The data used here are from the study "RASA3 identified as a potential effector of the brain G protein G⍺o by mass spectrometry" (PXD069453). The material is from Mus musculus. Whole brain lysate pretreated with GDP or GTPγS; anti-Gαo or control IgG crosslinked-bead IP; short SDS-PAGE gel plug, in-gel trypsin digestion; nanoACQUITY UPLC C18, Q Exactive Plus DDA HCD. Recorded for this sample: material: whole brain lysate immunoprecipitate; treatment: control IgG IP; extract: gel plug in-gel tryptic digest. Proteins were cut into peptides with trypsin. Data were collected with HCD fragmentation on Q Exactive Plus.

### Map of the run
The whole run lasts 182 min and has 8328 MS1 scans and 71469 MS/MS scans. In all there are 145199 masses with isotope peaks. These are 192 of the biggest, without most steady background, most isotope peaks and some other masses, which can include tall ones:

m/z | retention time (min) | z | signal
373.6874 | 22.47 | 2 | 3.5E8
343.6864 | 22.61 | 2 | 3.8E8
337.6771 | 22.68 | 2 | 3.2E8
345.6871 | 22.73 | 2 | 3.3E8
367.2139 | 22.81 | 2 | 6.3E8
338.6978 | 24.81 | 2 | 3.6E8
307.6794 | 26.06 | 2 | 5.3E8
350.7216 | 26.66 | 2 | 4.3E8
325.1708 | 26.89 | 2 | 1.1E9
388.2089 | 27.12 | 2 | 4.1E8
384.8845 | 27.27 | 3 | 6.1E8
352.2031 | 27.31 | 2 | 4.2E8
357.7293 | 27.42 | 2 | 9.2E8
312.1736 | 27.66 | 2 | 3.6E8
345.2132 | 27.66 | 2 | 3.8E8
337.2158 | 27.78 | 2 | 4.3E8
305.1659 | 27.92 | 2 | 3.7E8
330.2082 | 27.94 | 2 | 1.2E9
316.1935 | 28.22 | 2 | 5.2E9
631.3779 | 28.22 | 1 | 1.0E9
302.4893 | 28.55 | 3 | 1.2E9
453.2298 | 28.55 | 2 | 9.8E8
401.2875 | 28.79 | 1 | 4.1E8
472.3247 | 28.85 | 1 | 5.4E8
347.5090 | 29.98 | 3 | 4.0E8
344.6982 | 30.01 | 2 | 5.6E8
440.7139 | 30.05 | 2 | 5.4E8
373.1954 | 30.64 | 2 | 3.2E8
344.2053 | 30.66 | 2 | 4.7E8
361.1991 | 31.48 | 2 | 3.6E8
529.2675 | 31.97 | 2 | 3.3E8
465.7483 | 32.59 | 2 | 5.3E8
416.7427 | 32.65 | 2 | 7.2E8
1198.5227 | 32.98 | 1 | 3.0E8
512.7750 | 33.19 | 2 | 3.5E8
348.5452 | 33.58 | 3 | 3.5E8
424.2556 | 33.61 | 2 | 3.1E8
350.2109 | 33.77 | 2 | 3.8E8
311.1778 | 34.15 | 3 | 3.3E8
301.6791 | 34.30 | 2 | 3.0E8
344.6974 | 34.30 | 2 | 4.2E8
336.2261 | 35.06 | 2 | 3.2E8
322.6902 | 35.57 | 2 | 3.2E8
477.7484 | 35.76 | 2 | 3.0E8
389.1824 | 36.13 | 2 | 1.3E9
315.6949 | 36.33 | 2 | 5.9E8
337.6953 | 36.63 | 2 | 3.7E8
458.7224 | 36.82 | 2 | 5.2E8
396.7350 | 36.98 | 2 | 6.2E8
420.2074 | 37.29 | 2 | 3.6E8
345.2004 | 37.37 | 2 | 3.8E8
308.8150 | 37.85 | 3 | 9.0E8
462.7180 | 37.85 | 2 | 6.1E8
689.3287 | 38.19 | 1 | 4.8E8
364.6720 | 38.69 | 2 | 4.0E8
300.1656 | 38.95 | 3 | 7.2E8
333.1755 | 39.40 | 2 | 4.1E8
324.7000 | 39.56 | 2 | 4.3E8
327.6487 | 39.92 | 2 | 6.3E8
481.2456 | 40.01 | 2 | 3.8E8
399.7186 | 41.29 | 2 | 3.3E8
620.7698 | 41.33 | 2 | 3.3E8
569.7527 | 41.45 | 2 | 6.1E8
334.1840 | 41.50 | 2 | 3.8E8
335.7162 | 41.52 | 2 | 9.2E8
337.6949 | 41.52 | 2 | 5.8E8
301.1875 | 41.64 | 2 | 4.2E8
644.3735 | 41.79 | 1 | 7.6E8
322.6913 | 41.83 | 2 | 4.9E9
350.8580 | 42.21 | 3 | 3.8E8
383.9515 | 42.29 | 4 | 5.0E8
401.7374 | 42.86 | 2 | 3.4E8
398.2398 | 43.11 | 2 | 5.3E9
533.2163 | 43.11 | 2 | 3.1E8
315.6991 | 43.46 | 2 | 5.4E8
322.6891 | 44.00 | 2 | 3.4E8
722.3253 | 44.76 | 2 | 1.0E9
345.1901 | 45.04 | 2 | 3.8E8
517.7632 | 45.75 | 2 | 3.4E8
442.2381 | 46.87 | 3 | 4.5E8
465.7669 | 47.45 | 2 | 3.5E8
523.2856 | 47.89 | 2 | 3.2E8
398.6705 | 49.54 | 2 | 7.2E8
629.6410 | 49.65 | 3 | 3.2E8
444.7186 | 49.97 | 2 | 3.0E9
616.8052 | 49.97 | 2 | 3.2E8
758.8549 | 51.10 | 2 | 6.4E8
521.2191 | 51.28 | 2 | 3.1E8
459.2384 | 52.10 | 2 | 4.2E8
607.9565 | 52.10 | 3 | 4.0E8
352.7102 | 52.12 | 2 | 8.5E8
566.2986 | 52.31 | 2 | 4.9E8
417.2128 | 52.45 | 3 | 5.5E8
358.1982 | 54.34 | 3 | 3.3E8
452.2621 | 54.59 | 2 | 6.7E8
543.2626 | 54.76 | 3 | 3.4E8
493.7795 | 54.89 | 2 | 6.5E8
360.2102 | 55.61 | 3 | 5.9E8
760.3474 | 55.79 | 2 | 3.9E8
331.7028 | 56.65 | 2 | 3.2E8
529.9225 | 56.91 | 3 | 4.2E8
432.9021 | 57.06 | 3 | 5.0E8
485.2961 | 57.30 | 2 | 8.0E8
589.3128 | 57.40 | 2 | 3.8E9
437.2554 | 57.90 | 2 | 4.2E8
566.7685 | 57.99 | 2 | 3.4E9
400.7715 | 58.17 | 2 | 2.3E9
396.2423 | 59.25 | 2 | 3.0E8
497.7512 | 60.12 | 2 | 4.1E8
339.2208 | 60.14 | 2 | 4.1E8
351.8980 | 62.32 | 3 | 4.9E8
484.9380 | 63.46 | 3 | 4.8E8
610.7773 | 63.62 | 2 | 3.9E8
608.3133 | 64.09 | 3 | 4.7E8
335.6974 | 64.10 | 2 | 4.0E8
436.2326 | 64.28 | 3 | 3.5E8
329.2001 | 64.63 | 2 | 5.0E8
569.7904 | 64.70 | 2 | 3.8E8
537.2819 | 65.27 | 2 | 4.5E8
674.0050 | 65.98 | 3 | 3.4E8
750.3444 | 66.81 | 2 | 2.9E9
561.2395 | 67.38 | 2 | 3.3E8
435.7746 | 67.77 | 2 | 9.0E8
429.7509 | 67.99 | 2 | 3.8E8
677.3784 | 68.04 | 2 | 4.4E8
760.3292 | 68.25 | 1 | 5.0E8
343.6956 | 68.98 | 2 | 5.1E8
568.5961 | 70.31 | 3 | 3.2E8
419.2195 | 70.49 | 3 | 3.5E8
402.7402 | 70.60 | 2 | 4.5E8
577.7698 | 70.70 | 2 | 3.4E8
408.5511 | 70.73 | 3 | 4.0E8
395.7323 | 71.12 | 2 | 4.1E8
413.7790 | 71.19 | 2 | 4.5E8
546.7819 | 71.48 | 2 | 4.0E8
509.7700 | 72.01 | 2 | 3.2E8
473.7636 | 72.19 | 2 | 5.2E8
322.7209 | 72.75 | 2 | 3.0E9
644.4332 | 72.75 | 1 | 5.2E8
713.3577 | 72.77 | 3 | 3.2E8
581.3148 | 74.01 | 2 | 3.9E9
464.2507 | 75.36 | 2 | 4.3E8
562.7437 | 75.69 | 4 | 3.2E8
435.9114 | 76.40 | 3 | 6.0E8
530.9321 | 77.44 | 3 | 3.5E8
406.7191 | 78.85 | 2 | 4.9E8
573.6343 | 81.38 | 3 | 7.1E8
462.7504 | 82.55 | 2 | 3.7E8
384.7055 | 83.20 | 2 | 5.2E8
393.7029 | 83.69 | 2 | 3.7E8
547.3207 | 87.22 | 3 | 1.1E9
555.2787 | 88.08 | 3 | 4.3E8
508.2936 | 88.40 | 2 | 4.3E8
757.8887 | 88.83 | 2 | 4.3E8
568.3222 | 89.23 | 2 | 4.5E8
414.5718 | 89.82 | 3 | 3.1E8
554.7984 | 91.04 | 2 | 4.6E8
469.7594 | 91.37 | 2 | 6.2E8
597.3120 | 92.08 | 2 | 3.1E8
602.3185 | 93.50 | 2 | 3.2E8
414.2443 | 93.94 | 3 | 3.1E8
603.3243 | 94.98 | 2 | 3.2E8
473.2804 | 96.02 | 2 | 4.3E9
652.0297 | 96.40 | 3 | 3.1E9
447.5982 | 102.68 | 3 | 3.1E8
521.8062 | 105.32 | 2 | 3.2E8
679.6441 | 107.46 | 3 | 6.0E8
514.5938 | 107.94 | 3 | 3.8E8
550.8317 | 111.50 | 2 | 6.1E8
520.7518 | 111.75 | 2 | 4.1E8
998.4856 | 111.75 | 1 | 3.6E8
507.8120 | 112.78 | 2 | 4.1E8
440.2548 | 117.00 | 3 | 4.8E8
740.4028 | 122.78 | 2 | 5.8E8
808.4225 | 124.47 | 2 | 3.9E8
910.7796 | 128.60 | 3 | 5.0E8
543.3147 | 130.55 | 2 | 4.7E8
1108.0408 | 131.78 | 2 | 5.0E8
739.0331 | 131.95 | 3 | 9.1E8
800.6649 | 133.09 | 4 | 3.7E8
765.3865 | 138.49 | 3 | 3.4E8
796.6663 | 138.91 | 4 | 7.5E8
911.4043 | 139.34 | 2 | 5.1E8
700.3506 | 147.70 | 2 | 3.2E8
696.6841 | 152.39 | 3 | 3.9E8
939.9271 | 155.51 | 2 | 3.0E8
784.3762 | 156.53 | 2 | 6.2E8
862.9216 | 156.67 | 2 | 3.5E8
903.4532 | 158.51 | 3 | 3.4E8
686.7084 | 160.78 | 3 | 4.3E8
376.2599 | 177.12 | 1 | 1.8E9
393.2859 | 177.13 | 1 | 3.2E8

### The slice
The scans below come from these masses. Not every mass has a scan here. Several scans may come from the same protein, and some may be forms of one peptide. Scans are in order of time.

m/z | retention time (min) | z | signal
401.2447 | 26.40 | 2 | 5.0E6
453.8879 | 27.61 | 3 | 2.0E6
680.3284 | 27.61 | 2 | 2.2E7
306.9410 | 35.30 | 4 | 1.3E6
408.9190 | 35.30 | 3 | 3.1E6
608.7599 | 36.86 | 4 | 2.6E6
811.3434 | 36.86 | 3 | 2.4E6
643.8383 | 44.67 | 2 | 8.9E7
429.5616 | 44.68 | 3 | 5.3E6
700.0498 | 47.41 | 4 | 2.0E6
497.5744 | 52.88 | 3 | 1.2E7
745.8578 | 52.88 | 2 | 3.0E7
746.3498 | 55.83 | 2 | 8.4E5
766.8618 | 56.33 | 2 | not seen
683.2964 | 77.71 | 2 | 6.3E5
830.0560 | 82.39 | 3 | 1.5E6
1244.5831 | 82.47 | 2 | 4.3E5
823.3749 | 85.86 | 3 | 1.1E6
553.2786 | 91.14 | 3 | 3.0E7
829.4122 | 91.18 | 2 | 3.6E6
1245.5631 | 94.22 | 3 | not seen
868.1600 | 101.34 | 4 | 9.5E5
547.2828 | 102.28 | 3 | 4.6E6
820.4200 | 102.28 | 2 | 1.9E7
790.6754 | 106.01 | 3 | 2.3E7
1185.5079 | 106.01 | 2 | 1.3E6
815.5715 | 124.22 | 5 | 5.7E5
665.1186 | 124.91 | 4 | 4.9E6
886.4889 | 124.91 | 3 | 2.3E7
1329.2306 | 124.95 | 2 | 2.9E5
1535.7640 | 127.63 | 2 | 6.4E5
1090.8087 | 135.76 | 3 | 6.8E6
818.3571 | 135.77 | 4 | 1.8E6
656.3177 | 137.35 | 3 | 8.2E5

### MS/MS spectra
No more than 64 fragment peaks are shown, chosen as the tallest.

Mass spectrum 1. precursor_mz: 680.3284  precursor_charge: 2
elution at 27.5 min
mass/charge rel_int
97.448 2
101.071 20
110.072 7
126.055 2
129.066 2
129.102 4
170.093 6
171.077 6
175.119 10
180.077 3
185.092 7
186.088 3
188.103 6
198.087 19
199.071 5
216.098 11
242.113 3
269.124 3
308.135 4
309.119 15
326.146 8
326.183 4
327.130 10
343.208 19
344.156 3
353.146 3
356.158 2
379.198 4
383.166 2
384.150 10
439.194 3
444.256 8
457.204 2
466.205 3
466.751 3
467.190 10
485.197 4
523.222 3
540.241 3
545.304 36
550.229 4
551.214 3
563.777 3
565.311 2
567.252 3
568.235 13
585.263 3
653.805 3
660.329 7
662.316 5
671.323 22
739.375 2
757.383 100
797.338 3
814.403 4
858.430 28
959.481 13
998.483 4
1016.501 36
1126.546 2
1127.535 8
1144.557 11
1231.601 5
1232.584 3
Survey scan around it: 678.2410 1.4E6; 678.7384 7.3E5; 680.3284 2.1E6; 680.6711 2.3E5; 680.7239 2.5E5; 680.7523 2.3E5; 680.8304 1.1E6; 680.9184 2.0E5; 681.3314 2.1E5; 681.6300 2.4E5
Leading candidate: QSQGTTPDTTPAR, probability 0.99
Protein: Ankyrin-2 (Ank2, Q8C8R3)
Peak annotations: 757.383: y7 | 1016.501: y10 | 545.304: y5 | 858.430: y8 | 671.323: p-H2O²⁺ | 101.071: a1 | 343.208: y3 | 198.087: b2-H2O | 959.481: y9 | 216.098: b2 | 1144.557: y11 | 384.150: b4-NH3 | 327.130: b3-NH3 | 175.119: y1 | 1127.535: y11-NH3 | 326.146: b3-H2O | 444.256: y4 | 660.329: y6 | 188.103: a2 | 1231.601: y12 | 199.071: b2-NH3 | 998.483: y10-H2O | 326.183: y3-NH3 | 485.197: b5-NH3 | 379.198: y7²⁺ | 797.338: b8-H2O | 585.263: b6-H2O | 344.156: b3 | 563.777: y11-H2O²⁺ | 186.088: int. QG | 739.375: y7-H2O | 383.166: b4-H2O | 1126.546: y11-H2O

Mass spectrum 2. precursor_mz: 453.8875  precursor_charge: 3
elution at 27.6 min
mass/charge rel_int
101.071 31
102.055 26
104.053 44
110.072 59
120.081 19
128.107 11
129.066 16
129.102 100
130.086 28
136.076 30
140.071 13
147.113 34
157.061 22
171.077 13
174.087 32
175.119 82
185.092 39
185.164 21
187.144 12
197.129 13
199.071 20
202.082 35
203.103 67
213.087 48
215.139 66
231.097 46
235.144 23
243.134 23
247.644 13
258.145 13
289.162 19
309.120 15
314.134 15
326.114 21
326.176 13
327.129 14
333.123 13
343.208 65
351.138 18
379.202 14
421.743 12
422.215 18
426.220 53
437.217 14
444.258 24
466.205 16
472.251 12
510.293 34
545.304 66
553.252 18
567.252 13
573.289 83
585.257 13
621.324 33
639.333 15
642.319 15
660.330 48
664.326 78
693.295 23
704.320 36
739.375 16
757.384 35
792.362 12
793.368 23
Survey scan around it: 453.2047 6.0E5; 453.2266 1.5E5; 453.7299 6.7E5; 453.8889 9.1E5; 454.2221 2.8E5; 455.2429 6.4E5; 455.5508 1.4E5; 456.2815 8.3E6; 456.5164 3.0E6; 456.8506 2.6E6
Same neutral mass as scan 1, at another charge and at about the same time. Recurring here: that scan's y1, y3, y4, y5, y6 and y7.
Leading candidate: QSQGTTPDTTPAR, probability 0.99
Protein: Ankyrin-2 (Ank2, Q8C8R3)
Peak annotations: 175.119: y1 | 545.304: y5 | 343.208: y3 | 660.330: y6 | 757.384: y7 | 101.071: a1 | 444.258: y4 | 199.071: b2-NH3 | 739.375: y7-H2O | 314.134: int. TPD | 642.319: y6-H2O | 327.129: b3-NH3 | 585.257: b6-H2O

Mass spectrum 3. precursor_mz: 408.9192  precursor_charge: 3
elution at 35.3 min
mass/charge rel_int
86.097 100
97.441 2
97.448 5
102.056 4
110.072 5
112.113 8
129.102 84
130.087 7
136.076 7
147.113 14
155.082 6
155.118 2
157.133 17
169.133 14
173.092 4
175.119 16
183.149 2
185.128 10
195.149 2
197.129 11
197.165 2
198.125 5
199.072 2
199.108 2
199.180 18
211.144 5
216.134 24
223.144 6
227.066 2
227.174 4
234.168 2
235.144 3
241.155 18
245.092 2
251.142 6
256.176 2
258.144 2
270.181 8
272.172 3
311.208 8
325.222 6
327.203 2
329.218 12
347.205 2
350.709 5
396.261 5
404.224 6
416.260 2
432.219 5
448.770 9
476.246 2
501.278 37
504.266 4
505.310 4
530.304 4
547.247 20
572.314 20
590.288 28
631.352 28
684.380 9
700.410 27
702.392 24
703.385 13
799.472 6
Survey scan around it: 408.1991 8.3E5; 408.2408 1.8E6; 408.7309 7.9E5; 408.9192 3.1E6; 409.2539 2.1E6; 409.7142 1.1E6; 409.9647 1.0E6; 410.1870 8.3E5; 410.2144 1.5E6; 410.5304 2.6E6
Leading candidate: SKIPVKAPTQR, probability 0.99
Protein: Ankyrin-2 (Ank2, Q8C8R3)
Peak annotations: 86.097: immonium L/I | 501.278: y4 | 700.410: y6 | 216.134: b2 | 572.314: y5 | 175.119: y1 | 329.218: b3 | 448.770: y8²⁺ | 311.208: b3-H2O | 325.222: int. PVK | 251.142: y4²⁺ | 404.224: y3 | 799.472: y7 | 396.261: int. PVKA | 350.709: y6²⁺ | 198.125: b2-H2O | 505.310: y9²⁺ | 199.108: b2-NH3

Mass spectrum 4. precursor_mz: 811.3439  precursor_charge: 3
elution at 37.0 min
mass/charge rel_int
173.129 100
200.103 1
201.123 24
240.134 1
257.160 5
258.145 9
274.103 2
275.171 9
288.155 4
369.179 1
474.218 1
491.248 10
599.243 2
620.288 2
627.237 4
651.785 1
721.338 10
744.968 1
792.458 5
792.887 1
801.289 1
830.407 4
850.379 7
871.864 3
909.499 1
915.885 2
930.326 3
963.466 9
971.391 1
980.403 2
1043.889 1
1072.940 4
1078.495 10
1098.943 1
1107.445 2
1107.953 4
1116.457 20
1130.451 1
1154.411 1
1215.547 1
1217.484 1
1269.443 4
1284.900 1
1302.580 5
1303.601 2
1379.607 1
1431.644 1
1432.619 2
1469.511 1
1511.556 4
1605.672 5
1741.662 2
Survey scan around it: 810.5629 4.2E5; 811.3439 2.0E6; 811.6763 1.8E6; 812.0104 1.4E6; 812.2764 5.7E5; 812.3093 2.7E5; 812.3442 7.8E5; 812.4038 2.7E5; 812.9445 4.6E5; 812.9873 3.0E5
Leading candidate: TVSGEESHC(pam)ESHDLETESEQK, probability 0.90
Protein: Ankyrin-2 (Ank2, Q8C8R3)
Peak annotations: 173.129: a2 | 201.123: b2 | 1116.457: y19²⁺ | 721.338: y6 | 491.248: y4 | 1078.495: y9 | 275.171: y2 | 258.145: y2-NH3 | 963.466: y8 | 850.379: y7 | 1605.672: y13 | 257.160: y2-H2O | 1302.580: y11 | 1072.940: y18²⁺ | 288.155: b3 | 1107.953: y19-NH3²⁺ | 871.864: y14²⁺ | 274.103: int. SGE | 1107.445: y19-H2O²⁺ | 620.288: y5 | 971.391: b17²⁺ | 1130.451: b10 | 1215.547: y10 | 1431.644: y12 | 474.218: b5 | 651.785: y11²⁺ | 1217.484: b11

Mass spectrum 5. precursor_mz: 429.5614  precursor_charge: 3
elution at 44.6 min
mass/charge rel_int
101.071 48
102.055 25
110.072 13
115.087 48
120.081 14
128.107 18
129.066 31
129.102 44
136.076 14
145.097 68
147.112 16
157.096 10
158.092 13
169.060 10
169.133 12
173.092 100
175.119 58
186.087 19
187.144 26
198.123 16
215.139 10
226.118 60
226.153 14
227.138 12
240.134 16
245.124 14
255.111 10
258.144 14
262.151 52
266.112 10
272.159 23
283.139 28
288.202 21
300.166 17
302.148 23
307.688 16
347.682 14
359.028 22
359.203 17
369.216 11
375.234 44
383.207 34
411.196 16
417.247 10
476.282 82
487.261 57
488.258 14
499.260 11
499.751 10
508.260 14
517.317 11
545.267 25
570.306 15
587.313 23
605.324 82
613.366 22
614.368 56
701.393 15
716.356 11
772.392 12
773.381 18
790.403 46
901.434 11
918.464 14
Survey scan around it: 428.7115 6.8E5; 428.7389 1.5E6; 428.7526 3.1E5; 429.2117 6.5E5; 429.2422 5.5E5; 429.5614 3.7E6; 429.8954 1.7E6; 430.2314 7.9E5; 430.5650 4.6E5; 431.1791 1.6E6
Leading candidate: TAVPQGQETLSR, probability 0.99
Protein: Ankyrin-2 (Ank2, Q8C8R3)
Peak annotations: 173.092: b2 | 476.282: y4 | 605.324: y5 | 145.097: a2 | 226.118: int. PQ | 175.119: y1 | 262.151: y2 | 101.071: immonium Q | 790.403: y7 | 375.234: y3 | 283.139: int. PQG | 187.144: int. TL-CO | 102.055: immonium E | 272.159: b3 | 587.313: y5-H2O | 186.087: int. QG | 773.381: y7-NH3 | 411.196: int. PQGQ | 198.123: int. PQ-CO | 245.124: y2-NH3 | 918.464: y8 | 508.260: y9²⁺ | 158.092: y1-NH3 | 772.392: y7-H2O | 901.434: y8-NH3 | 716.356: y6-NH3 | 499.260: y9-H2O²⁺ | 369.216: b4 | 499.751: y9-NH3²⁺ | 215.139: int. TL

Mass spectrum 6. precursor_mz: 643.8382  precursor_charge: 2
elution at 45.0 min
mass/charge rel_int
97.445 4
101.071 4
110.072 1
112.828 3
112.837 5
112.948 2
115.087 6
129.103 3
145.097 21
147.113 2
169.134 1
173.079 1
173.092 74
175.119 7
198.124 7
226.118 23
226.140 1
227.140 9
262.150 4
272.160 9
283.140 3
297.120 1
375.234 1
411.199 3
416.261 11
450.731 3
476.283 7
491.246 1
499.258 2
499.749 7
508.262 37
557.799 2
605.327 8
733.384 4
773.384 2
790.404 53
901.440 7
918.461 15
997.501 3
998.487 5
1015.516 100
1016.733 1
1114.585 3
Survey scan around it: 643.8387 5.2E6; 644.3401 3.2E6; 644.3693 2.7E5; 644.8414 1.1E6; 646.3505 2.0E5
The same neutral mass as scan 5, in a different charge state and at about the same time. Recurring here: scan 5's y1, y2, y3, y4, y5, y7, y8 and y9²⁺.
Leading candidate: TAVPQGQETLSR, probability 0.99
Protein: Ankyrin-2 (Ank2, Q8C8R3)
Peak annotations: 1015.516: y9 | 173.092: b2 | 790.404: y7 | 508.262: y9²⁺ | 226.118: int. PQ | 145.097: a2 | 918.461: y8 | 272.160: b3 | 605.327: y5 | 198.124: int. PQ-CO | 476.283: y4 | 175.119: y1 | 499.749: y9-NH3²⁺ | 901.440: y8-NH3 | 998.487: y9-NH3 | 262.150: y2 | 101.071: immonium Q | 733.384: y6 | 997.501: y9-H2O | 1114.585: y10 | 283.140: int. PQG | 411.199: int. PQGQ | 450.731: y8-H2O²⁺ | 557.799: y10²⁺ | 773.384: y7-NH3 | 499.258: y9-H2O²⁺ | 375.234: y3

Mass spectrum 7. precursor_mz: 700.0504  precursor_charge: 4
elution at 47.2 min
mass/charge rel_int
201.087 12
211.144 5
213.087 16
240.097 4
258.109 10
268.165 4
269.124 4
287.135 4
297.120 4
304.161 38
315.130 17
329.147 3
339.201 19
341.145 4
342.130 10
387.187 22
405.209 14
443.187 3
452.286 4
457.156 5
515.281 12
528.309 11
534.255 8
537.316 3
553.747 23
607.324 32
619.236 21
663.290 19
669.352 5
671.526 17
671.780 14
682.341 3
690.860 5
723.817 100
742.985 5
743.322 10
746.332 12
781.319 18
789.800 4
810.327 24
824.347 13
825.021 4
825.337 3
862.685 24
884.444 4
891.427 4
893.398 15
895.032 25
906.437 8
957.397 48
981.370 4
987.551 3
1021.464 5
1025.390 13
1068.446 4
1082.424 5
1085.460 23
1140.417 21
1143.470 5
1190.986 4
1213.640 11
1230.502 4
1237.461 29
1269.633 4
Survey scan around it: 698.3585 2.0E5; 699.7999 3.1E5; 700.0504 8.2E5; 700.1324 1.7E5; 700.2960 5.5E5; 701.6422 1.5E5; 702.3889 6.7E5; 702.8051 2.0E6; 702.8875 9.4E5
Leading candidate: IPDEN(deam)GHDRAEDPQDEQERMEER at M+1, probability 0.90
Protein: Ankyrin-2 (Ank2, Q8C8R3)
Peak annotations: 723.817: y11²⁺ | 304.161: y2 | 895.032: y22³⁺ | 862.685: y21³⁺ | 1085.460: y17²⁺ | 553.747: b10²⁺ | 781.319: y12²⁺ | 671.526: y22⁴⁺ | 671.780: y22⁴⁺ iso1 | 824.347: y20³⁺ | 342.130: int. PDE | 743.322: y18³⁺ iso1 | 211.144: b2 | 742.985: y18³⁺ | 457.156: int. PDEN(deam) | 287.135: y2-NH3 | 341.145: int. DPQ

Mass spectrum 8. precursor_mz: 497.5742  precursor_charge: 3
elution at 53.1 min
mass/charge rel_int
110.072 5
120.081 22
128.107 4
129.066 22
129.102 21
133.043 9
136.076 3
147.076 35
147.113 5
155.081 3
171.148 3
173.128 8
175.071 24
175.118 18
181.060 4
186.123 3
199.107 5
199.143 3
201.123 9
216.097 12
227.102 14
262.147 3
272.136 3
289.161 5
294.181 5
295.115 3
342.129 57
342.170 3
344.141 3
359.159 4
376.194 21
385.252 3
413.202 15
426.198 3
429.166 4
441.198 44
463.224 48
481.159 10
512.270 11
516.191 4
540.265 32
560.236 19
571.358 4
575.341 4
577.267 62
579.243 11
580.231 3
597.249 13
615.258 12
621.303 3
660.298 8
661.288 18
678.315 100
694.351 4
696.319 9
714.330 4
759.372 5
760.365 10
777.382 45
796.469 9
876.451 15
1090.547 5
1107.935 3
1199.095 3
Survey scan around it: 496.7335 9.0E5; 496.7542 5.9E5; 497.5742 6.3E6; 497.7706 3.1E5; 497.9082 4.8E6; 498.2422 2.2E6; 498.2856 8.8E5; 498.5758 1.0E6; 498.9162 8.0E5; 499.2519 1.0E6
Leading candidate: SSPEDVVVTNSSNR, probability 0.99
Protein: Ankyrin-2 (Ank2, Q8C8R3)
Peak annotations: 678.315: y6 | 577.267: y5 | 342.129: int. PED | 463.224: y4 | 777.382: y7 | 441.198: int. PEDV | 147.076: a2 | 540.265: int. PEDVV | 175.071: b2 | 376.194: y3 | 560.236: y5-NH3 | 175.118: y1 | 661.288: y6-NH3 | 876.451: y8 | 227.102: int. PE | 597.249: b6-H2O | 615.258: b6 | 216.097: int. TN | 696.319: b7-H2O | 201.123: int. VT | 660.298: y6-H2O | 173.128: int. VT-CO | 199.107: int. PE-CO | 1090.547: y10 | 289.161: y2 | 759.372: y7-H2O | 714.330: b7 | 516.191: b5 | 199.143: int. VV | 171.148: int. VV-CO | 272.136: y2-NH3

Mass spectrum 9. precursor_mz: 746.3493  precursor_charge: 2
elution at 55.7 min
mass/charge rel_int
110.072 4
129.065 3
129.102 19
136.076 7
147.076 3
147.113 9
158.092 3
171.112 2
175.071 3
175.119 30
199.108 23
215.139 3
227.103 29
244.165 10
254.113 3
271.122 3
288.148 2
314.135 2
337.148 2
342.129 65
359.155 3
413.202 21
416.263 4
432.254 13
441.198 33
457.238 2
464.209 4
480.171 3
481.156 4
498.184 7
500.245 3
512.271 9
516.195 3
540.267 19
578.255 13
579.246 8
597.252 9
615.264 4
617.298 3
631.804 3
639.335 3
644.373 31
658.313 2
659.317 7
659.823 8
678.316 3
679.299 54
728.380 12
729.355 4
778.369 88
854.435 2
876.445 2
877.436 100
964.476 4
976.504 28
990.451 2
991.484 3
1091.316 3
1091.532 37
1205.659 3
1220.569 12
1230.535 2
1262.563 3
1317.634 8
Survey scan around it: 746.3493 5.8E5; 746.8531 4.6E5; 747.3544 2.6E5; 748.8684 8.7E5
Against scan 8, the neutral mass is about 0.98 Da heavier. The peaks in common include scan 8's b2, b5, b6 and y1. Shifted by that mass: that scan's y4 to 464.209, y5 to 578.255, y6 to 679.299, y7 to 778.369, y8 to 877.436.
Leading candidate: SSPEDVVVTNSSN(deam)R, probability 0.95
Protein: Ankyrin-2 (Ank2, Q8C8R3)
Peak annotations: 877.436: y8 | 778.369: y7 | 342.129: int. PED | 679.299: y6 | 1091.532: y10 | 441.198: int. PEDV | 175.119: y1 | 227.103: int. PE | 976.504: y9 | 199.108: int. PE-CO | 540.267: int. PEDVV | 578.255: y5 | 1220.569: y11 | 597.252: b6-H2O | 659.823: y12²⁺ iso1 | 1317.634: y12 | 498.184: b5-H2O | 659.317: y12²⁺ | 615.264: b6 | 464.209: y4 | 147.076: a2 | 254.113: b3-H2O | 175.071: b2 | 516.195: b5 | 639.335: int. PEDVVV | 158.092: y1-NH3 | 314.135: int. SPE

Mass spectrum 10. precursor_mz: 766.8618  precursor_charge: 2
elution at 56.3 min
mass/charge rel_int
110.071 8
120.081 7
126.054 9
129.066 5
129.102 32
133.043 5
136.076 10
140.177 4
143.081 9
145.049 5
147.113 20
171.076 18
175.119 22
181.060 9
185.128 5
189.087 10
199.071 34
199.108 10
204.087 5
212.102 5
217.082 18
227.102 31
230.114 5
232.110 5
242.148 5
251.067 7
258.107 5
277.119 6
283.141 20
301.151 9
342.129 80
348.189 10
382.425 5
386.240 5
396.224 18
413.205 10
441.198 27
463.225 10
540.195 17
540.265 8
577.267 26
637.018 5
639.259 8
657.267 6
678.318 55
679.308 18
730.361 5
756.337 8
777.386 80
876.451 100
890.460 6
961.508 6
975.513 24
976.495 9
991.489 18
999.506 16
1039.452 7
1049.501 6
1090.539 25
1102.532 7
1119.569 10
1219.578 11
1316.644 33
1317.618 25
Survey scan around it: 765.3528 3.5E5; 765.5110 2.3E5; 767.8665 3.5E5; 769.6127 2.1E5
Against scan 8, the neutral mass is about 42.01 Da heavier. Recurring here: that scan's y1, y4, y5, y6, y7, y8 and y10. Shifted by that mass: that scan's b2 to 217.082, b6 to 657.267, b7 to 756.337.
Leading candidate: (ac)-SSPEDVVVTNSSNR, probability 0.70
Protein: Ankyrin-2 (Ank2, Q8C8R3), if the peptide is right
Peak annotations: 876.451: y8 | 777.386: y7 | 342.129: int. PED | 678.318: y6 | 199.071: b2-H2O | 1316.644: y12 | 227.102: int. PE | 441.198: int. PEDV | 577.267: y5 | 1090.539: y10 | 975.513: y9 | 175.119: y1 | 217.082: b2 | 540.195: b5-H2O | 1219.578: y11 | 189.087: a2 | 463.225: y4 | 199.108: int. PE-CO | 639.259: b6-H2O | 540.265: int. PEDVV | 756.337: b7 | 657.267: b6

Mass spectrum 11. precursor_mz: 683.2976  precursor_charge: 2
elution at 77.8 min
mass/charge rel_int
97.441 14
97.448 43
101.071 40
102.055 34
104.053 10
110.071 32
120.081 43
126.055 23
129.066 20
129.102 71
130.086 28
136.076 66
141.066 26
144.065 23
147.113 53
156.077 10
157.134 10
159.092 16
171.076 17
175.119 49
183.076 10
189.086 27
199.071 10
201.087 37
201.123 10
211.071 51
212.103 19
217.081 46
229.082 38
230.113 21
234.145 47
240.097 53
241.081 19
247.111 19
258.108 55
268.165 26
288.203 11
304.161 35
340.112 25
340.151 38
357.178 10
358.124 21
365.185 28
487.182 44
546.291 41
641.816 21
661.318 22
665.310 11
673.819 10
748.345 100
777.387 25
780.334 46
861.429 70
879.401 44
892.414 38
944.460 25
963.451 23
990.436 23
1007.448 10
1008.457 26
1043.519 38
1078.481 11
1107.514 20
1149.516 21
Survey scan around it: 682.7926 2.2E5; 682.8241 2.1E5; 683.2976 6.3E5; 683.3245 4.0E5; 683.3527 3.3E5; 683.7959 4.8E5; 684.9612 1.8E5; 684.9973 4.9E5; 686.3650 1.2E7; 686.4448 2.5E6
Leading candidate: TDADADSWSEIR, probability 0.90
Protein: Ankyrin-2 (Ank2, Q8C8R3)
Peak annotations: 175.119: y1 | 217.081: b2 | 892.414: y7 | 102.055: immonium E | 189.086: a2 | 777.387: y6 | 963.451: y8 | 1149.516: y10 | 159.092: immonium W | 288.203: y2 | 1078.481: y9 | 199.071: b2-H2O
Probable co-eluting peptide: QEVM(ox)ISDLEER [z=2] - 258.108: b2 | 304.161: y2 | 357.178: b3 | 546.291: y4 | 661.318: y5 | 748.345: y6 | 861.429: y7

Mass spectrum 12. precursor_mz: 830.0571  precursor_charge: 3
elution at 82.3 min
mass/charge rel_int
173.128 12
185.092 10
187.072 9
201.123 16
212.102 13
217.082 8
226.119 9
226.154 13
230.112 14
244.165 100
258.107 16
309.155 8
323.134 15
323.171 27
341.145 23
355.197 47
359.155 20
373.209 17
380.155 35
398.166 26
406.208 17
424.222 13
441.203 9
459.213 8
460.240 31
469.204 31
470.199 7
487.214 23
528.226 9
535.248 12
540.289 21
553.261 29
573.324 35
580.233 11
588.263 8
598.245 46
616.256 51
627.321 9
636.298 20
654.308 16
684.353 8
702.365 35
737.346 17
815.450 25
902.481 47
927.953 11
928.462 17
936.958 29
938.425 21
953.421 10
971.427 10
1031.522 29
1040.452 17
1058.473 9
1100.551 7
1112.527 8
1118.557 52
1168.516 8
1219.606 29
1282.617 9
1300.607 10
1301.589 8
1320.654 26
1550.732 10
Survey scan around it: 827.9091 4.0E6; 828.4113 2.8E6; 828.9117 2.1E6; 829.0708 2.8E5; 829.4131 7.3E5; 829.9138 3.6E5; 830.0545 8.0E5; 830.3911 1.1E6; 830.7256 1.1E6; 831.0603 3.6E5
Leading candidate: EGATGAEPPQTETTSESLELSEPK, probability 0.99
Protein: Ankyrin-2 (Ank2, Q8C8R3)
Peak annotations: 244.165: y2 | 1118.557: y10 | 616.256: b7 | 902.481: y8 | 355.197: y3-H2O | 598.245: b7-H2O | 573.324: y5 | 702.365: y6 | 460.240: y4 | 469.204: b6-H2O | 1219.606: y11 | 553.261: int. PPQTE | 936.958: y17²⁺ | 1031.522: y9 | 323.171: int. PPQ | 398.166: b5-H2O | 1320.654: y12 | 815.450: y7 | 341.145: b4-H2O | 487.214: b6 | 938.425: b10 | 359.155: b4 | 373.209: y3 | 928.462: y17-H2O²⁺ iso1 | 654.308: int. PPQTET | 258.107: b3 | 201.123: int. SL | 230.112: a3 | 226.154: y2-H2O | 424.222: int. PPQT | 173.128: int. SL-CO | 927.953: y17-H2O²⁺ | 1550.732: y14 | 226.119: int. PQ | 187.072: b2 | 588.263: a7 | 217.082: int. SE | 1168.516: b12 | 684.353: y6-H2O | 1100.551: y10-H2O

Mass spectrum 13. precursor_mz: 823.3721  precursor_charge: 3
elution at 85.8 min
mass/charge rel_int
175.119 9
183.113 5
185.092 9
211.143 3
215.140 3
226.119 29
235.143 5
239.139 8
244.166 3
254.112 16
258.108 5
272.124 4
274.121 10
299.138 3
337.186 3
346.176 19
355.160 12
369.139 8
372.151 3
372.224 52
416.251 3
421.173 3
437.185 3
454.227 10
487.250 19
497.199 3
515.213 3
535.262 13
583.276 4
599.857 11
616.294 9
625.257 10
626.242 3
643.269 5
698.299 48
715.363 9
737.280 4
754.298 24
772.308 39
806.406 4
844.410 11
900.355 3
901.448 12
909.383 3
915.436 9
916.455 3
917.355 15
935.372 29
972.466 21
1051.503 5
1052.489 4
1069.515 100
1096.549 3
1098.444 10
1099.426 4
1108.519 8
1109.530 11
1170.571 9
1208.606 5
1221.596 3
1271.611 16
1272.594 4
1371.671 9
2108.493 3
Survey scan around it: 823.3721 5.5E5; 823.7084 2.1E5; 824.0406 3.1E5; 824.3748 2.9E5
Leading candidate: (ac)-TQDQQEYYVTTPGAEVEDPQK, probability 0.90
Protein: Ankyrin-2 (Ank2, Q8C8R3)
Peak annotations: 1069.515: y10 | 372.224: y3 | 772.308: b6 | 935.372: b7 | 226.119: int. PQ | 754.298: b6-H2O | 972.466: y9 | 487.250: y4 | 254.112: b2-H2O | 1271.611: y12 | 917.355: b7-H2O | 535.262: y10²⁺ | 355.160: int. PGAE | 844.410: y7 | 625.257: b5-H2O | 454.227: int. PGAEV | 1098.444: b8 | 616.294: y5 | 915.436: y8 | 715.363: y6 | 1170.571: y11 | 369.139: b3-H2O | 643.269: b5 | 258.108: int. QE | 1051.503: y10-H2O | 583.276: int. PGAEVE | 1052.489: y10-NH3 | 272.124: b2 | 421.173: int. QEY | 497.199: b4-H2O | 372.151: int. QDQ | 515.213: b4 | 626.242: b5-NH3

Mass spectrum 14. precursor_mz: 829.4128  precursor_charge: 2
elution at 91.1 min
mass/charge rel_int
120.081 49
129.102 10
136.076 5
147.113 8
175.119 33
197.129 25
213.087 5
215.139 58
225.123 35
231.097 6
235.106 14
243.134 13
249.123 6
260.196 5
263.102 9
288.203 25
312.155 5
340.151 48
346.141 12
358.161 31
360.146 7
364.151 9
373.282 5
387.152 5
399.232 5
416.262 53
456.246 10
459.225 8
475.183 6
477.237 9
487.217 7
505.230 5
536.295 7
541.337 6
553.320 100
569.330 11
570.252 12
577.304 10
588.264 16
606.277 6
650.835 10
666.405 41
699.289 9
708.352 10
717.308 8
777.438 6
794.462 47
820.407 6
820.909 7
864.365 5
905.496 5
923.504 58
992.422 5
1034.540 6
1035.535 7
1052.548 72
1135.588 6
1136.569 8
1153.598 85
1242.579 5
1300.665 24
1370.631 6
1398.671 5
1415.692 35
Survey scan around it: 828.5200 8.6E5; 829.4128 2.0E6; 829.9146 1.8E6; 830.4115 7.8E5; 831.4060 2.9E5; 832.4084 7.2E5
Leading candidate: ELDFTEEQIHQIR, probability 0.99
Protein: Ankyrin-2 (Ank2, Q8C8R3)
Peak annotations: 553.320: y4 | 1153.598: y9 | 1052.548: y8 | 215.139: a2 | 923.504: y7 | 416.262: y3 | 120.081: immonium F | 340.151: b3-H2O | 794.462: y6 | 666.405: y5 | 225.123: b2-H2O | 1415.692: y11 | 175.119: y1 | 358.161: b3 | 288.203: y2 | 1300.665: y10 | 588.264: b5-H2O | 235.106: int. DF-CO | 243.134: b2 | 346.141: int. DFT-H2O | 577.304: y9²⁺ | 650.835: y10²⁺ | 708.352: y11²⁺ | 364.151: int. DFT | 477.237: a4 | 263.102: int. DF | 1136.569: y9-NH3 | 717.308: b6-H2O | 1035.535: y8-H2O iso1 | 536.295: y4-NH3 | 820.909: p-H2O²⁺ iso1 | 487.217: b4-H2O | 1135.588: y9-H2O | 231.097: int. TE | 777.438: y6-NH3 | 606.277: b5 | 820.407: p-H2O²⁺ | 1034.540: y8-H2O | 249.123: int. FT | 1370.631: b11 | 1398.671: y11-NH3 | 213.087: int. TE-H2O | 399.232: y3-NH3 | 992.422: b8 | 905.496: y7-H2O | 505.230: b4 | 864.365: b7 | 387.152: int. EEQ

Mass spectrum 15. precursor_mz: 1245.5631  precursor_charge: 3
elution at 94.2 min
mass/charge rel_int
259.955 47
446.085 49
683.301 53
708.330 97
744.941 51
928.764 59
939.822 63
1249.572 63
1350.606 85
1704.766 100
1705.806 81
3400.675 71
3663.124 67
Leading candidate: RYVSSDGTEKEEVTMQGMPQEPVNIEDGDNYSK at M+2, probability 0.60
Protein: Ankyrin-2 (Ank2, Q8C8R3), if the peptide is right
Peak annotations: 1704.766: y15 | 708.330: b6 | 1350.606: y12 | 683.301: y6

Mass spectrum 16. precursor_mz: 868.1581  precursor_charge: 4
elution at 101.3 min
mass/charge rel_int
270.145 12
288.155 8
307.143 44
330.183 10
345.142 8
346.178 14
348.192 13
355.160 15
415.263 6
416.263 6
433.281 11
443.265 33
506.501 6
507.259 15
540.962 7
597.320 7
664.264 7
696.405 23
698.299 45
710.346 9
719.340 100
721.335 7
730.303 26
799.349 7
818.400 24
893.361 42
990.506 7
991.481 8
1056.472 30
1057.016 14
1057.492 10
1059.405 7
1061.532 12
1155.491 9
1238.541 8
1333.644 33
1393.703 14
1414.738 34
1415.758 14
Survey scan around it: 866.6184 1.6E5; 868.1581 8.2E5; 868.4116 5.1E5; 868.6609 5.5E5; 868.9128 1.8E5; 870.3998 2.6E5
Leading candidate: TQDQQEYYVTTPGAEVEDPQKATAVPDSLC(cam)K at M+1, probability 0.90
Protein: Ankyrin-2 (Ank2, Q8C8R3)
Peak annotations: 719.340: y6 | 307.143: y2 | 893.361: b7 | 1414.738: y13 | 730.303: b6 | 818.400: y7 | 355.160: int. PGAE | 507.259: y4 | 1061.532: y10 | 1155.491: b9 | 1238.541: b10-H2O | 345.142: b3 | 990.506: y9

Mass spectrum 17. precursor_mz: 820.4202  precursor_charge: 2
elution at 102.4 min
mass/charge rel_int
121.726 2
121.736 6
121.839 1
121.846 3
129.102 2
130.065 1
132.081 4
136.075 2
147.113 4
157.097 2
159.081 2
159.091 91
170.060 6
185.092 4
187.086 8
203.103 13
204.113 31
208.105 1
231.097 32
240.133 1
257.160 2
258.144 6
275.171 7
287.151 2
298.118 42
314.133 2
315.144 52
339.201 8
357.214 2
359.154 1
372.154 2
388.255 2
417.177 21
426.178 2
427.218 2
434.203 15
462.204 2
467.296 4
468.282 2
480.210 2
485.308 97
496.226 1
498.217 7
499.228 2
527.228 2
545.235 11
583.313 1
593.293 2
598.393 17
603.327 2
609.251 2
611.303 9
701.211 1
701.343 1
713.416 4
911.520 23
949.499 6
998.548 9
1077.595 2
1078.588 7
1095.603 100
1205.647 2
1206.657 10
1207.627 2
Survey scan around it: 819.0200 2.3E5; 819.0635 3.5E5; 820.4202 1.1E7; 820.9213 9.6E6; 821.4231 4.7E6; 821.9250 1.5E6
Leading candidate: TEWQPSPTDIPLQK, probability 0.99
Protein: Ankyrin-2 (Ank2, Q8C8R3)
Peak annotations: 1095.603: y10 | 485.308: y4 | 159.091: immonium W | 315.144: int. WQ | 231.097: b2 | 911.520: y8 | 417.177: b3 | 598.393: y5 | 203.103: a2 | 545.235: b4 | 998.548: y9 | 611.303: int. PSPTDI | 339.201: int. PLQ | 275.171: y2 | 498.217: int. PSPTD | 258.144: y2-NH3 | 467.296: y4-H2O | 185.092: int. PS | 147.113: y1 | 713.416: y6 | 1077.595: y10-H2O | 603.327: y11-H2O²⁺ | 1205.647: y11-H2O | 257.160: y2-H2O | 388.255: y3 | 157.097: int. PS-CO | 468.282: y4-NH3 | 314.133: int. PTD | 427.218: int. PTDI | 287.151: int. WQ-CO | 527.228: b4-H2O | 499.228: int. WQPS | 129.102: y1-H2O

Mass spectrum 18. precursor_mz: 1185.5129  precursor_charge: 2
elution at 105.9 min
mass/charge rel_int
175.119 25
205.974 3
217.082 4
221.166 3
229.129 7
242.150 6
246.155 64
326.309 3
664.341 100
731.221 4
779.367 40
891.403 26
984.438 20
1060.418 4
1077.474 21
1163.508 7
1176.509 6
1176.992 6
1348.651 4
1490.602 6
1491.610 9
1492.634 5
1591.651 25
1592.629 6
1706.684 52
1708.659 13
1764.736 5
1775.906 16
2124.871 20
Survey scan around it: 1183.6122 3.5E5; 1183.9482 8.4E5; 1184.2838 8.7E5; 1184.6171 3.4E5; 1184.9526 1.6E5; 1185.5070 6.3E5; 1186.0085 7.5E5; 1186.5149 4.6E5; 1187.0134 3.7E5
Leading candidate: TDADADSWSEIREDDAAFEAR, probability 0.90
Protein: Ankyrin-2 (Ank2, Q8C8R3)
Peak annotations: 664.341: y6 | 246.155: y2 | 1706.684: b15 | 779.367: y7 | 891.403: y15²⁺ | 175.119: y1 | 1591.651: b14 | 1077.474: y19²⁺ | 2124.871: b19 | 984.438: y17²⁺ | 229.129: y2-NH3 | 1176.992: p-NH3²⁺ | 1176.509: p-H2O²⁺ | 217.082: b2

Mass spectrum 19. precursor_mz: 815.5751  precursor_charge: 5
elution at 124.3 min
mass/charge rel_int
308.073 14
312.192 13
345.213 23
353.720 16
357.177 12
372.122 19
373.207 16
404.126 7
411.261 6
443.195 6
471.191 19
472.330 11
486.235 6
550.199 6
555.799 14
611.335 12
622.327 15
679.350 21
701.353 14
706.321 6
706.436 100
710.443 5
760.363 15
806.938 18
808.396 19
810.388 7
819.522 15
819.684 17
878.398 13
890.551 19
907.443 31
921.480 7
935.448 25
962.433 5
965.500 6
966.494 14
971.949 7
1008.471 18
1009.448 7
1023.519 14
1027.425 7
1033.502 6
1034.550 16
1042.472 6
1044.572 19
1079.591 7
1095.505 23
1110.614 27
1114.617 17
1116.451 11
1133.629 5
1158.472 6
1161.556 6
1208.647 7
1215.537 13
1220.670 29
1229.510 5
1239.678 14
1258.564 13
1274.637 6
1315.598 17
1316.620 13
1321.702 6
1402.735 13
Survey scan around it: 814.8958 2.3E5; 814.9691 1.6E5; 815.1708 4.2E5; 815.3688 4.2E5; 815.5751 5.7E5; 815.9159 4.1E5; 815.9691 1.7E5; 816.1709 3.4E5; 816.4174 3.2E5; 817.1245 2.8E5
Leading candidate: KEQEASKESESSDHPPMVSEEDISVGYSTFQDC(cam)LPK at M+3, probability 0.55
Protein: Ankyrin-2 (Ank2, Q8C8R3), if the peptide is right
Peak annotations: 907.443: y7 | 1095.505: y9 | 1008.471: y8 | 1315.598: y11 | 819.684: b22³⁺ | 760.363: y6 | 1258.564: y10 | 1215.537: b11-H2O | 1042.472: b19²⁺

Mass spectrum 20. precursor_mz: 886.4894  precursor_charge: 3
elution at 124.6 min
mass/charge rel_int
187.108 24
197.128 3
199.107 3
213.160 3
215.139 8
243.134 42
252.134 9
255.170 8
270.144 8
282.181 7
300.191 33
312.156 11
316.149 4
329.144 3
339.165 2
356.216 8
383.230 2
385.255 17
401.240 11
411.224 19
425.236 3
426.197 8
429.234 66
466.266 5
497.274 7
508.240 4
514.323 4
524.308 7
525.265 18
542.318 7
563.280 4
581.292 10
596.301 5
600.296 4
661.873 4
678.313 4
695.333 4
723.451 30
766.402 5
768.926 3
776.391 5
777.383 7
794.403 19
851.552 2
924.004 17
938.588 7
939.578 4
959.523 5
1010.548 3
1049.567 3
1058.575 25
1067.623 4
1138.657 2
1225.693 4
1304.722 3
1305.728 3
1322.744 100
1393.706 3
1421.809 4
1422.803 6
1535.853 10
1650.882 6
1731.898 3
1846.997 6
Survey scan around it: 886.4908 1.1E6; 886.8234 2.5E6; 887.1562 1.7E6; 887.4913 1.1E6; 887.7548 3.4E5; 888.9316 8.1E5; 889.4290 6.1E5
Leading candidate: SVIEIPTAPVDNVPSAESKPQIPIR, probability 0.99
Protein: Ankyrin-2 (Ank2, Q8C8R3)
Peak annotations: 1322.744: y12 | 429.234: b4 | 243.134: int. IE | 300.191: b3 | 723.451: y6 | 1058.575: y20²⁺ | 187.108: b2 | 411.224: b4-H2O | 525.265: int. PVDNV | 385.255: y3 | 924.004: y17²⁺ | 401.240: a4 | 312.156: int. PVD | 581.292: int. PTAPVD | 1535.853: y14 | 252.134: int. PTA-H2O | 426.197: int. PVDN | 215.139: int. IE-CO | 356.216: int. IEI | 270.144: int. PTA | 524.308: b5-H2O | 542.318: b5 | 282.181: b3-H2O | 1846.997: y17 | 1650.882: y15 | 1422.803: y13 iso1 | 959.523: y18²⁺ | 466.266: int. PTAPV | 661.873: y12²⁺ | 514.323: a5 | 1225.693: y11 | 1421.809: y13 | 600.296: int. PSAESK | 1067.623: y9 | 213.160: int. VI | 1305.728: y12-H2O iso1 | 329.144: int. VDN | 197.128: int. PV | 1049.567: y20-H2O²⁺ | 1304.722: y12-H2O | 199.107: int. PT | 383.230: int. IPTA | 851.552: y7 | 1138.657: y10

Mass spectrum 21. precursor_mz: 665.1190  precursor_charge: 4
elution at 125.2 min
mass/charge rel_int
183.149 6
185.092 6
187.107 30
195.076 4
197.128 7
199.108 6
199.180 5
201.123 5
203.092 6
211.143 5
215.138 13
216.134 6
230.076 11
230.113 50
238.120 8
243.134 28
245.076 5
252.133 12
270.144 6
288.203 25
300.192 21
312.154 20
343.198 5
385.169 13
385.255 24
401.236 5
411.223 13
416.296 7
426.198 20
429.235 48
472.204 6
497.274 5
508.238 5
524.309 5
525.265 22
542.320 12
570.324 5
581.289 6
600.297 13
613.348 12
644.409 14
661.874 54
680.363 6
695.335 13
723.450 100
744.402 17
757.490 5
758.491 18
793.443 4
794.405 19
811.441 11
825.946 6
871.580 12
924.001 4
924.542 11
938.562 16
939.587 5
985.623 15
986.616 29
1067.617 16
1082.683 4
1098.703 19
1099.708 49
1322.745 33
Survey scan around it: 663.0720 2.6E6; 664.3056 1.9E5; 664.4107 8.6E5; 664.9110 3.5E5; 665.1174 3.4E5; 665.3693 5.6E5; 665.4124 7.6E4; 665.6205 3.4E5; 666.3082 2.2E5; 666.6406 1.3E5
Same neutral mass as scan 20, at another charge. The peaks in common include scan 20's b4, b5, y3, y6, y9, y12, y12²⁺ and y17²⁺.
Leading candidate: SVIEIPTAPVDNVPSAESKPQIPIR, probability 0.99
Protein: Ankyrin-2 (Ank2, Q8C8R3)
Peak annotations: 723.450: y6 | 661.874: y12²⁺ | 429.235: b4 | 1322.745: y12 | 187.107: b2 | 243.134: int. IE | 288.203: y2 | 385.255: y3 | 525.265: int. PVDNV | 300.192: b3 | 426.198: int. PVDN | 312.154: int. PVD | 1067.617: y9 | 411.223: b4-H2O | 385.169: int. PSAE | 215.138: int. IE-CO | 600.297: int. PSAESK | 252.133: int. PTA-H2O | 542.320: b5 | 613.348: y11²⁺ | 230.076: int. DN | 197.128: int. PV | 199.108: int. PT | 216.134: int. SK | 183.149: int. IP-CO | 825.946: y15²⁺ | 185.092: int. PS | 270.144: int. PTA | 581.289: int. PTAPVD | 472.204: int. PSAES | 211.143: int. IP | 524.309: b5-H2O | 401.236: a4 | 793.443: b8-H2O | 924.001: y17²⁺

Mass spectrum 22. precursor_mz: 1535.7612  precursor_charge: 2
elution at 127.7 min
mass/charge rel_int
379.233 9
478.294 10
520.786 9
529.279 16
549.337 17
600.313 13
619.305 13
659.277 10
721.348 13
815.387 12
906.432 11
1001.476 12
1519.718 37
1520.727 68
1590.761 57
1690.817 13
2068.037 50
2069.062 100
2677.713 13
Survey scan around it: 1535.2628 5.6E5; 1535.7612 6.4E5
Leading candidate: SALWAAQSDAPPLAVAPTASDAASVTGEQASK at M+2, probability 0.60
Protein: Ankyrin-2 (Ank2, Q8C8R3), if the peptide is right
Peak annotations: 1520.727: y16 iso1 | 1590.761: y17 | 2068.037: y22 | 1519.718: y16 | 549.337: int. PPLAVA | 529.279: b5 | 600.313: b6 | 619.305: y6 | 1001.476: b10 | 379.233: int. APPL

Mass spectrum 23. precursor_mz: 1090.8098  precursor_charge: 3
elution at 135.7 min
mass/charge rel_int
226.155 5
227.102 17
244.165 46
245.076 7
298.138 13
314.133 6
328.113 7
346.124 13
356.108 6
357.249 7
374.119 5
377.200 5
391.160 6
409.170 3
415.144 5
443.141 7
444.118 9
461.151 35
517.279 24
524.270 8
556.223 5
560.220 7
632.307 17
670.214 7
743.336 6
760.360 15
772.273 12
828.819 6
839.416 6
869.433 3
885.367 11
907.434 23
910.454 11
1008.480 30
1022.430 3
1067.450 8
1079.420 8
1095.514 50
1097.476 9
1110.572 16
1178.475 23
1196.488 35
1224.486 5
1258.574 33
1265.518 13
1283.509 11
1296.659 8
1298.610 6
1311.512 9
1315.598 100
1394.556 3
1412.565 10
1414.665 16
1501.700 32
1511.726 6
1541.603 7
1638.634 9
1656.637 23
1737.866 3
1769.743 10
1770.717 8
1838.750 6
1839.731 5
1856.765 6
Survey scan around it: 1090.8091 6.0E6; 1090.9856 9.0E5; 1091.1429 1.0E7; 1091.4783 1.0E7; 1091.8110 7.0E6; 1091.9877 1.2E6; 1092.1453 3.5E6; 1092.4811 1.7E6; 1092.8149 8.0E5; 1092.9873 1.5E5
Leading candidate: ESESSDHPPMVSEEDISVGYSTFQDC(cam)LPK, probability 0.99
Protein: Ankyrin-2 (Ank2, Q8C8R3)
Peak annotations: 1315.598: y11 | 1095.514: y9 | 244.165: y2 | 461.151: int. SEED | 1196.488: b11 | 1258.574: y10 | 1501.700: y13 | 1008.480: y8 | 517.279: y4 | 1656.637: b15 | 907.434: y7 | 1178.475: b11-H2O | 632.307: y5 | 1414.665: y12 | 760.360: y6 | 1265.518: b12-H2O | 346.124: b3 | 772.273: b7 | 885.367: b16²⁺ | 1283.509: b12 | 1412.565: b13 | 1638.634: b15-H2O | 1541.603: b14 | 245.076: int. ED | 328.113: b3-H2O | 357.249: y3 | 743.336: y6-NH3 | 356.108: int. EED-H2O | 1838.750: b17-H2O | 391.160: int. FQD | 828.819: b15²⁺ | 374.119: int. EED | 415.144: b4-H2O | 226.155: y2-H2O | 409.170: int. GYST | 1394.556: b13-H2O

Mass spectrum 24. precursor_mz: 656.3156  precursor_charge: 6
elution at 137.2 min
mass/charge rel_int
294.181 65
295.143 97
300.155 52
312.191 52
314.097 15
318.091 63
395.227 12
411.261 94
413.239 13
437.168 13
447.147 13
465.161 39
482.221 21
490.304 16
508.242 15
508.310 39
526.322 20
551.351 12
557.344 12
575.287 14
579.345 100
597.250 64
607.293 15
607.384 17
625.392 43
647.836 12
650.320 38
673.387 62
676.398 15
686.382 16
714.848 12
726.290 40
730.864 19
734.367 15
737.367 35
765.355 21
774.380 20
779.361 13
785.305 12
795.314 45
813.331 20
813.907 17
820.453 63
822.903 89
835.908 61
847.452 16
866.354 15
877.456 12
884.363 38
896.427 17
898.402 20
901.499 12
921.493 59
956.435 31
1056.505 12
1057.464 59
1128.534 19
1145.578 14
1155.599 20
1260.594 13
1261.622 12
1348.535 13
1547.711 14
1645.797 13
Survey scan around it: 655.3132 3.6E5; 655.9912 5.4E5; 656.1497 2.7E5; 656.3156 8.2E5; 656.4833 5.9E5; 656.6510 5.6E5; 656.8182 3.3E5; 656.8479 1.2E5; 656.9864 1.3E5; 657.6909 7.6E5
Leading candidate: TLPTLVPAPPSAEDESAFSDDFPSSLDEDSKEGGAKPK at M+1, probability 0.90
Protein: Ankyrin-2 (Ank2, Q8C8R3)
Peak annotations: 579.345: int. PTLVPA | 411.261: int. PTLV | 822.903: y16²⁺ | 294.181: b3-H2O | 597.250: int. PPSAED | 318.091: int. SDD | 312.191: b3 | 625.392: b6 | 508.310: b5-H2O | 465.161: int. FSDD | 482.221: int. PPSAE | 526.322: b5 | 774.380: y15²⁺ | 730.864: y14²⁺ | 607.384: b6-H2O | 813.907: y16-H2O²⁺ | 686.382: y7 | 1145.578: y11 | 1260.594: y12 | 413.239: b4 | 395.227: b4-H2O | 901.499: y9 | 557.344: y6

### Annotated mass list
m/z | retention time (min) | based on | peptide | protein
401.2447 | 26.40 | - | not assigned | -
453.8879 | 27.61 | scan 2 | QSQGTTPDTTPAR | Ank2
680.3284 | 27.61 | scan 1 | QSQGTTPDTTPAR | Ank2
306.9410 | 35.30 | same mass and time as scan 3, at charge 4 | SKIPVKAPTQR | Ank2
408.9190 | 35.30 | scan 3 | SKIPVKAPTQR | Ank2
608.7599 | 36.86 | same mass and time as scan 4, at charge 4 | TVSGEESHC(pam)ESHDLETESEQK | Ank2
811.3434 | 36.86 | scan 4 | TVSGEESHC(pam)ESHDLETESEQK | Ank2
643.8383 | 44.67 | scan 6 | TAVPQGQETLSR | Ank2
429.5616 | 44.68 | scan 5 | TAVPQGQETLSR | Ank2
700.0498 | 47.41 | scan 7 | IPDEN(deam)GHDRAEDPQDEQERMEER at M+1 | Ank2
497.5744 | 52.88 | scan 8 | SSPEDVVVTNSSNR | Ank2
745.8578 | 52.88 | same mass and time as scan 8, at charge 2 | SSPEDVVVTNSSNR | Ank2
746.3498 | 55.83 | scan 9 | SSPEDVVVTNSSN(deam)R | Ank2
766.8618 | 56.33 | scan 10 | (ac)-SSPEDVVVTNSSNR (uncertain) | Ank2, if the peptide is right
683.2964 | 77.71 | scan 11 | TDADADSWSEIR | Ank2
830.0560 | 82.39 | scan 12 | EGATGAEPPQTETTSESLELSEPK | Ank2
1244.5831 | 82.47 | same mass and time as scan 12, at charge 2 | EGATGAEPPQTETTSESLELSEPK | Ank2
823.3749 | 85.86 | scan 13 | (ac)-TQDQQEYYVTTPGAEVEDPQK | Ank2
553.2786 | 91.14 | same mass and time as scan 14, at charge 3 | ELDFTEEQIHQIR | Ank2
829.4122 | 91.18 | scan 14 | ELDFTEEQIHQIR | Ank2
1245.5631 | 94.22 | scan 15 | RYVSSDGTEKEEVTMQGMPQEPVNIEDGDNYSK at M+2 (uncertain) | Ank2, if the peptide is right
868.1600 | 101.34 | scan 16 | TQDQQEYYVTTPGAEVEDPQKATAVPDSLC(cam)K at M+1 | Ank2
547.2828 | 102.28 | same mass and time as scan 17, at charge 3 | TEWQPSPTDIPLQK | Ank2
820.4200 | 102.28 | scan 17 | TEWQPSPTDIPLQK | Ank2
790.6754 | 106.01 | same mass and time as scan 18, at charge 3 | TDADADSWSEIREDDAAFEAR | Ank2
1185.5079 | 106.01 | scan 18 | TDADADSWSEIREDDAAFEAR | Ank2
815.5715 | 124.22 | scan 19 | KEQEASKESESSDHPPMVSEEDISVGYSTFQDC(cam)LPK at M+3 (uncertain) | Ank2, if the peptide is right
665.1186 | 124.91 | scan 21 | SVIEIPTAPVDNVPSAESKPQIPIR | Ank2
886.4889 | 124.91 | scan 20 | SVIEIPTAPVDNVPSAESKPQIPIR | Ank2
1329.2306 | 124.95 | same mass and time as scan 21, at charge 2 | SVIEIPTAPVDNVPSAESKPQIPIR | Ank2
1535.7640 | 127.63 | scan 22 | SALWAAQSDAPPLAVAPTASDAASVTGEQASK at M+2 (uncertain) | Ank2, if the peptide is right
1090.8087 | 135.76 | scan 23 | ESESSDHPPMVSEEDISVGYSTFQDC(cam)LPK | Ank2
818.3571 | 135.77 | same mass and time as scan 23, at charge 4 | ESESSDHPPMVSEEDISVGYSTFQDC(cam)LPK | Ank2
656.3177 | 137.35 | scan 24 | TLPTLVPAPPSAEDESAFSDDFPSSLDEDSKEGGAKPK at M+1 | Ank2

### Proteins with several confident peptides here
- Scans 1, 2, 3, 4, 5, 6, 7, 8, 9, 11, 12, 13, 14, 16, 17, 18, 20, 21, 23 and 24: 16 peptides of Ankyrin-2 (Ank2, Q8C8R3). These scans cover residues 2923-2957, 2995-3015, 3031-3043, 3106-3129, 3236-3335, 3503-3525, 3543-3555, 3653-3681 and 3708-3738 of its 3898 residues. Scans 10, 15, 19 and 22 may belong here too.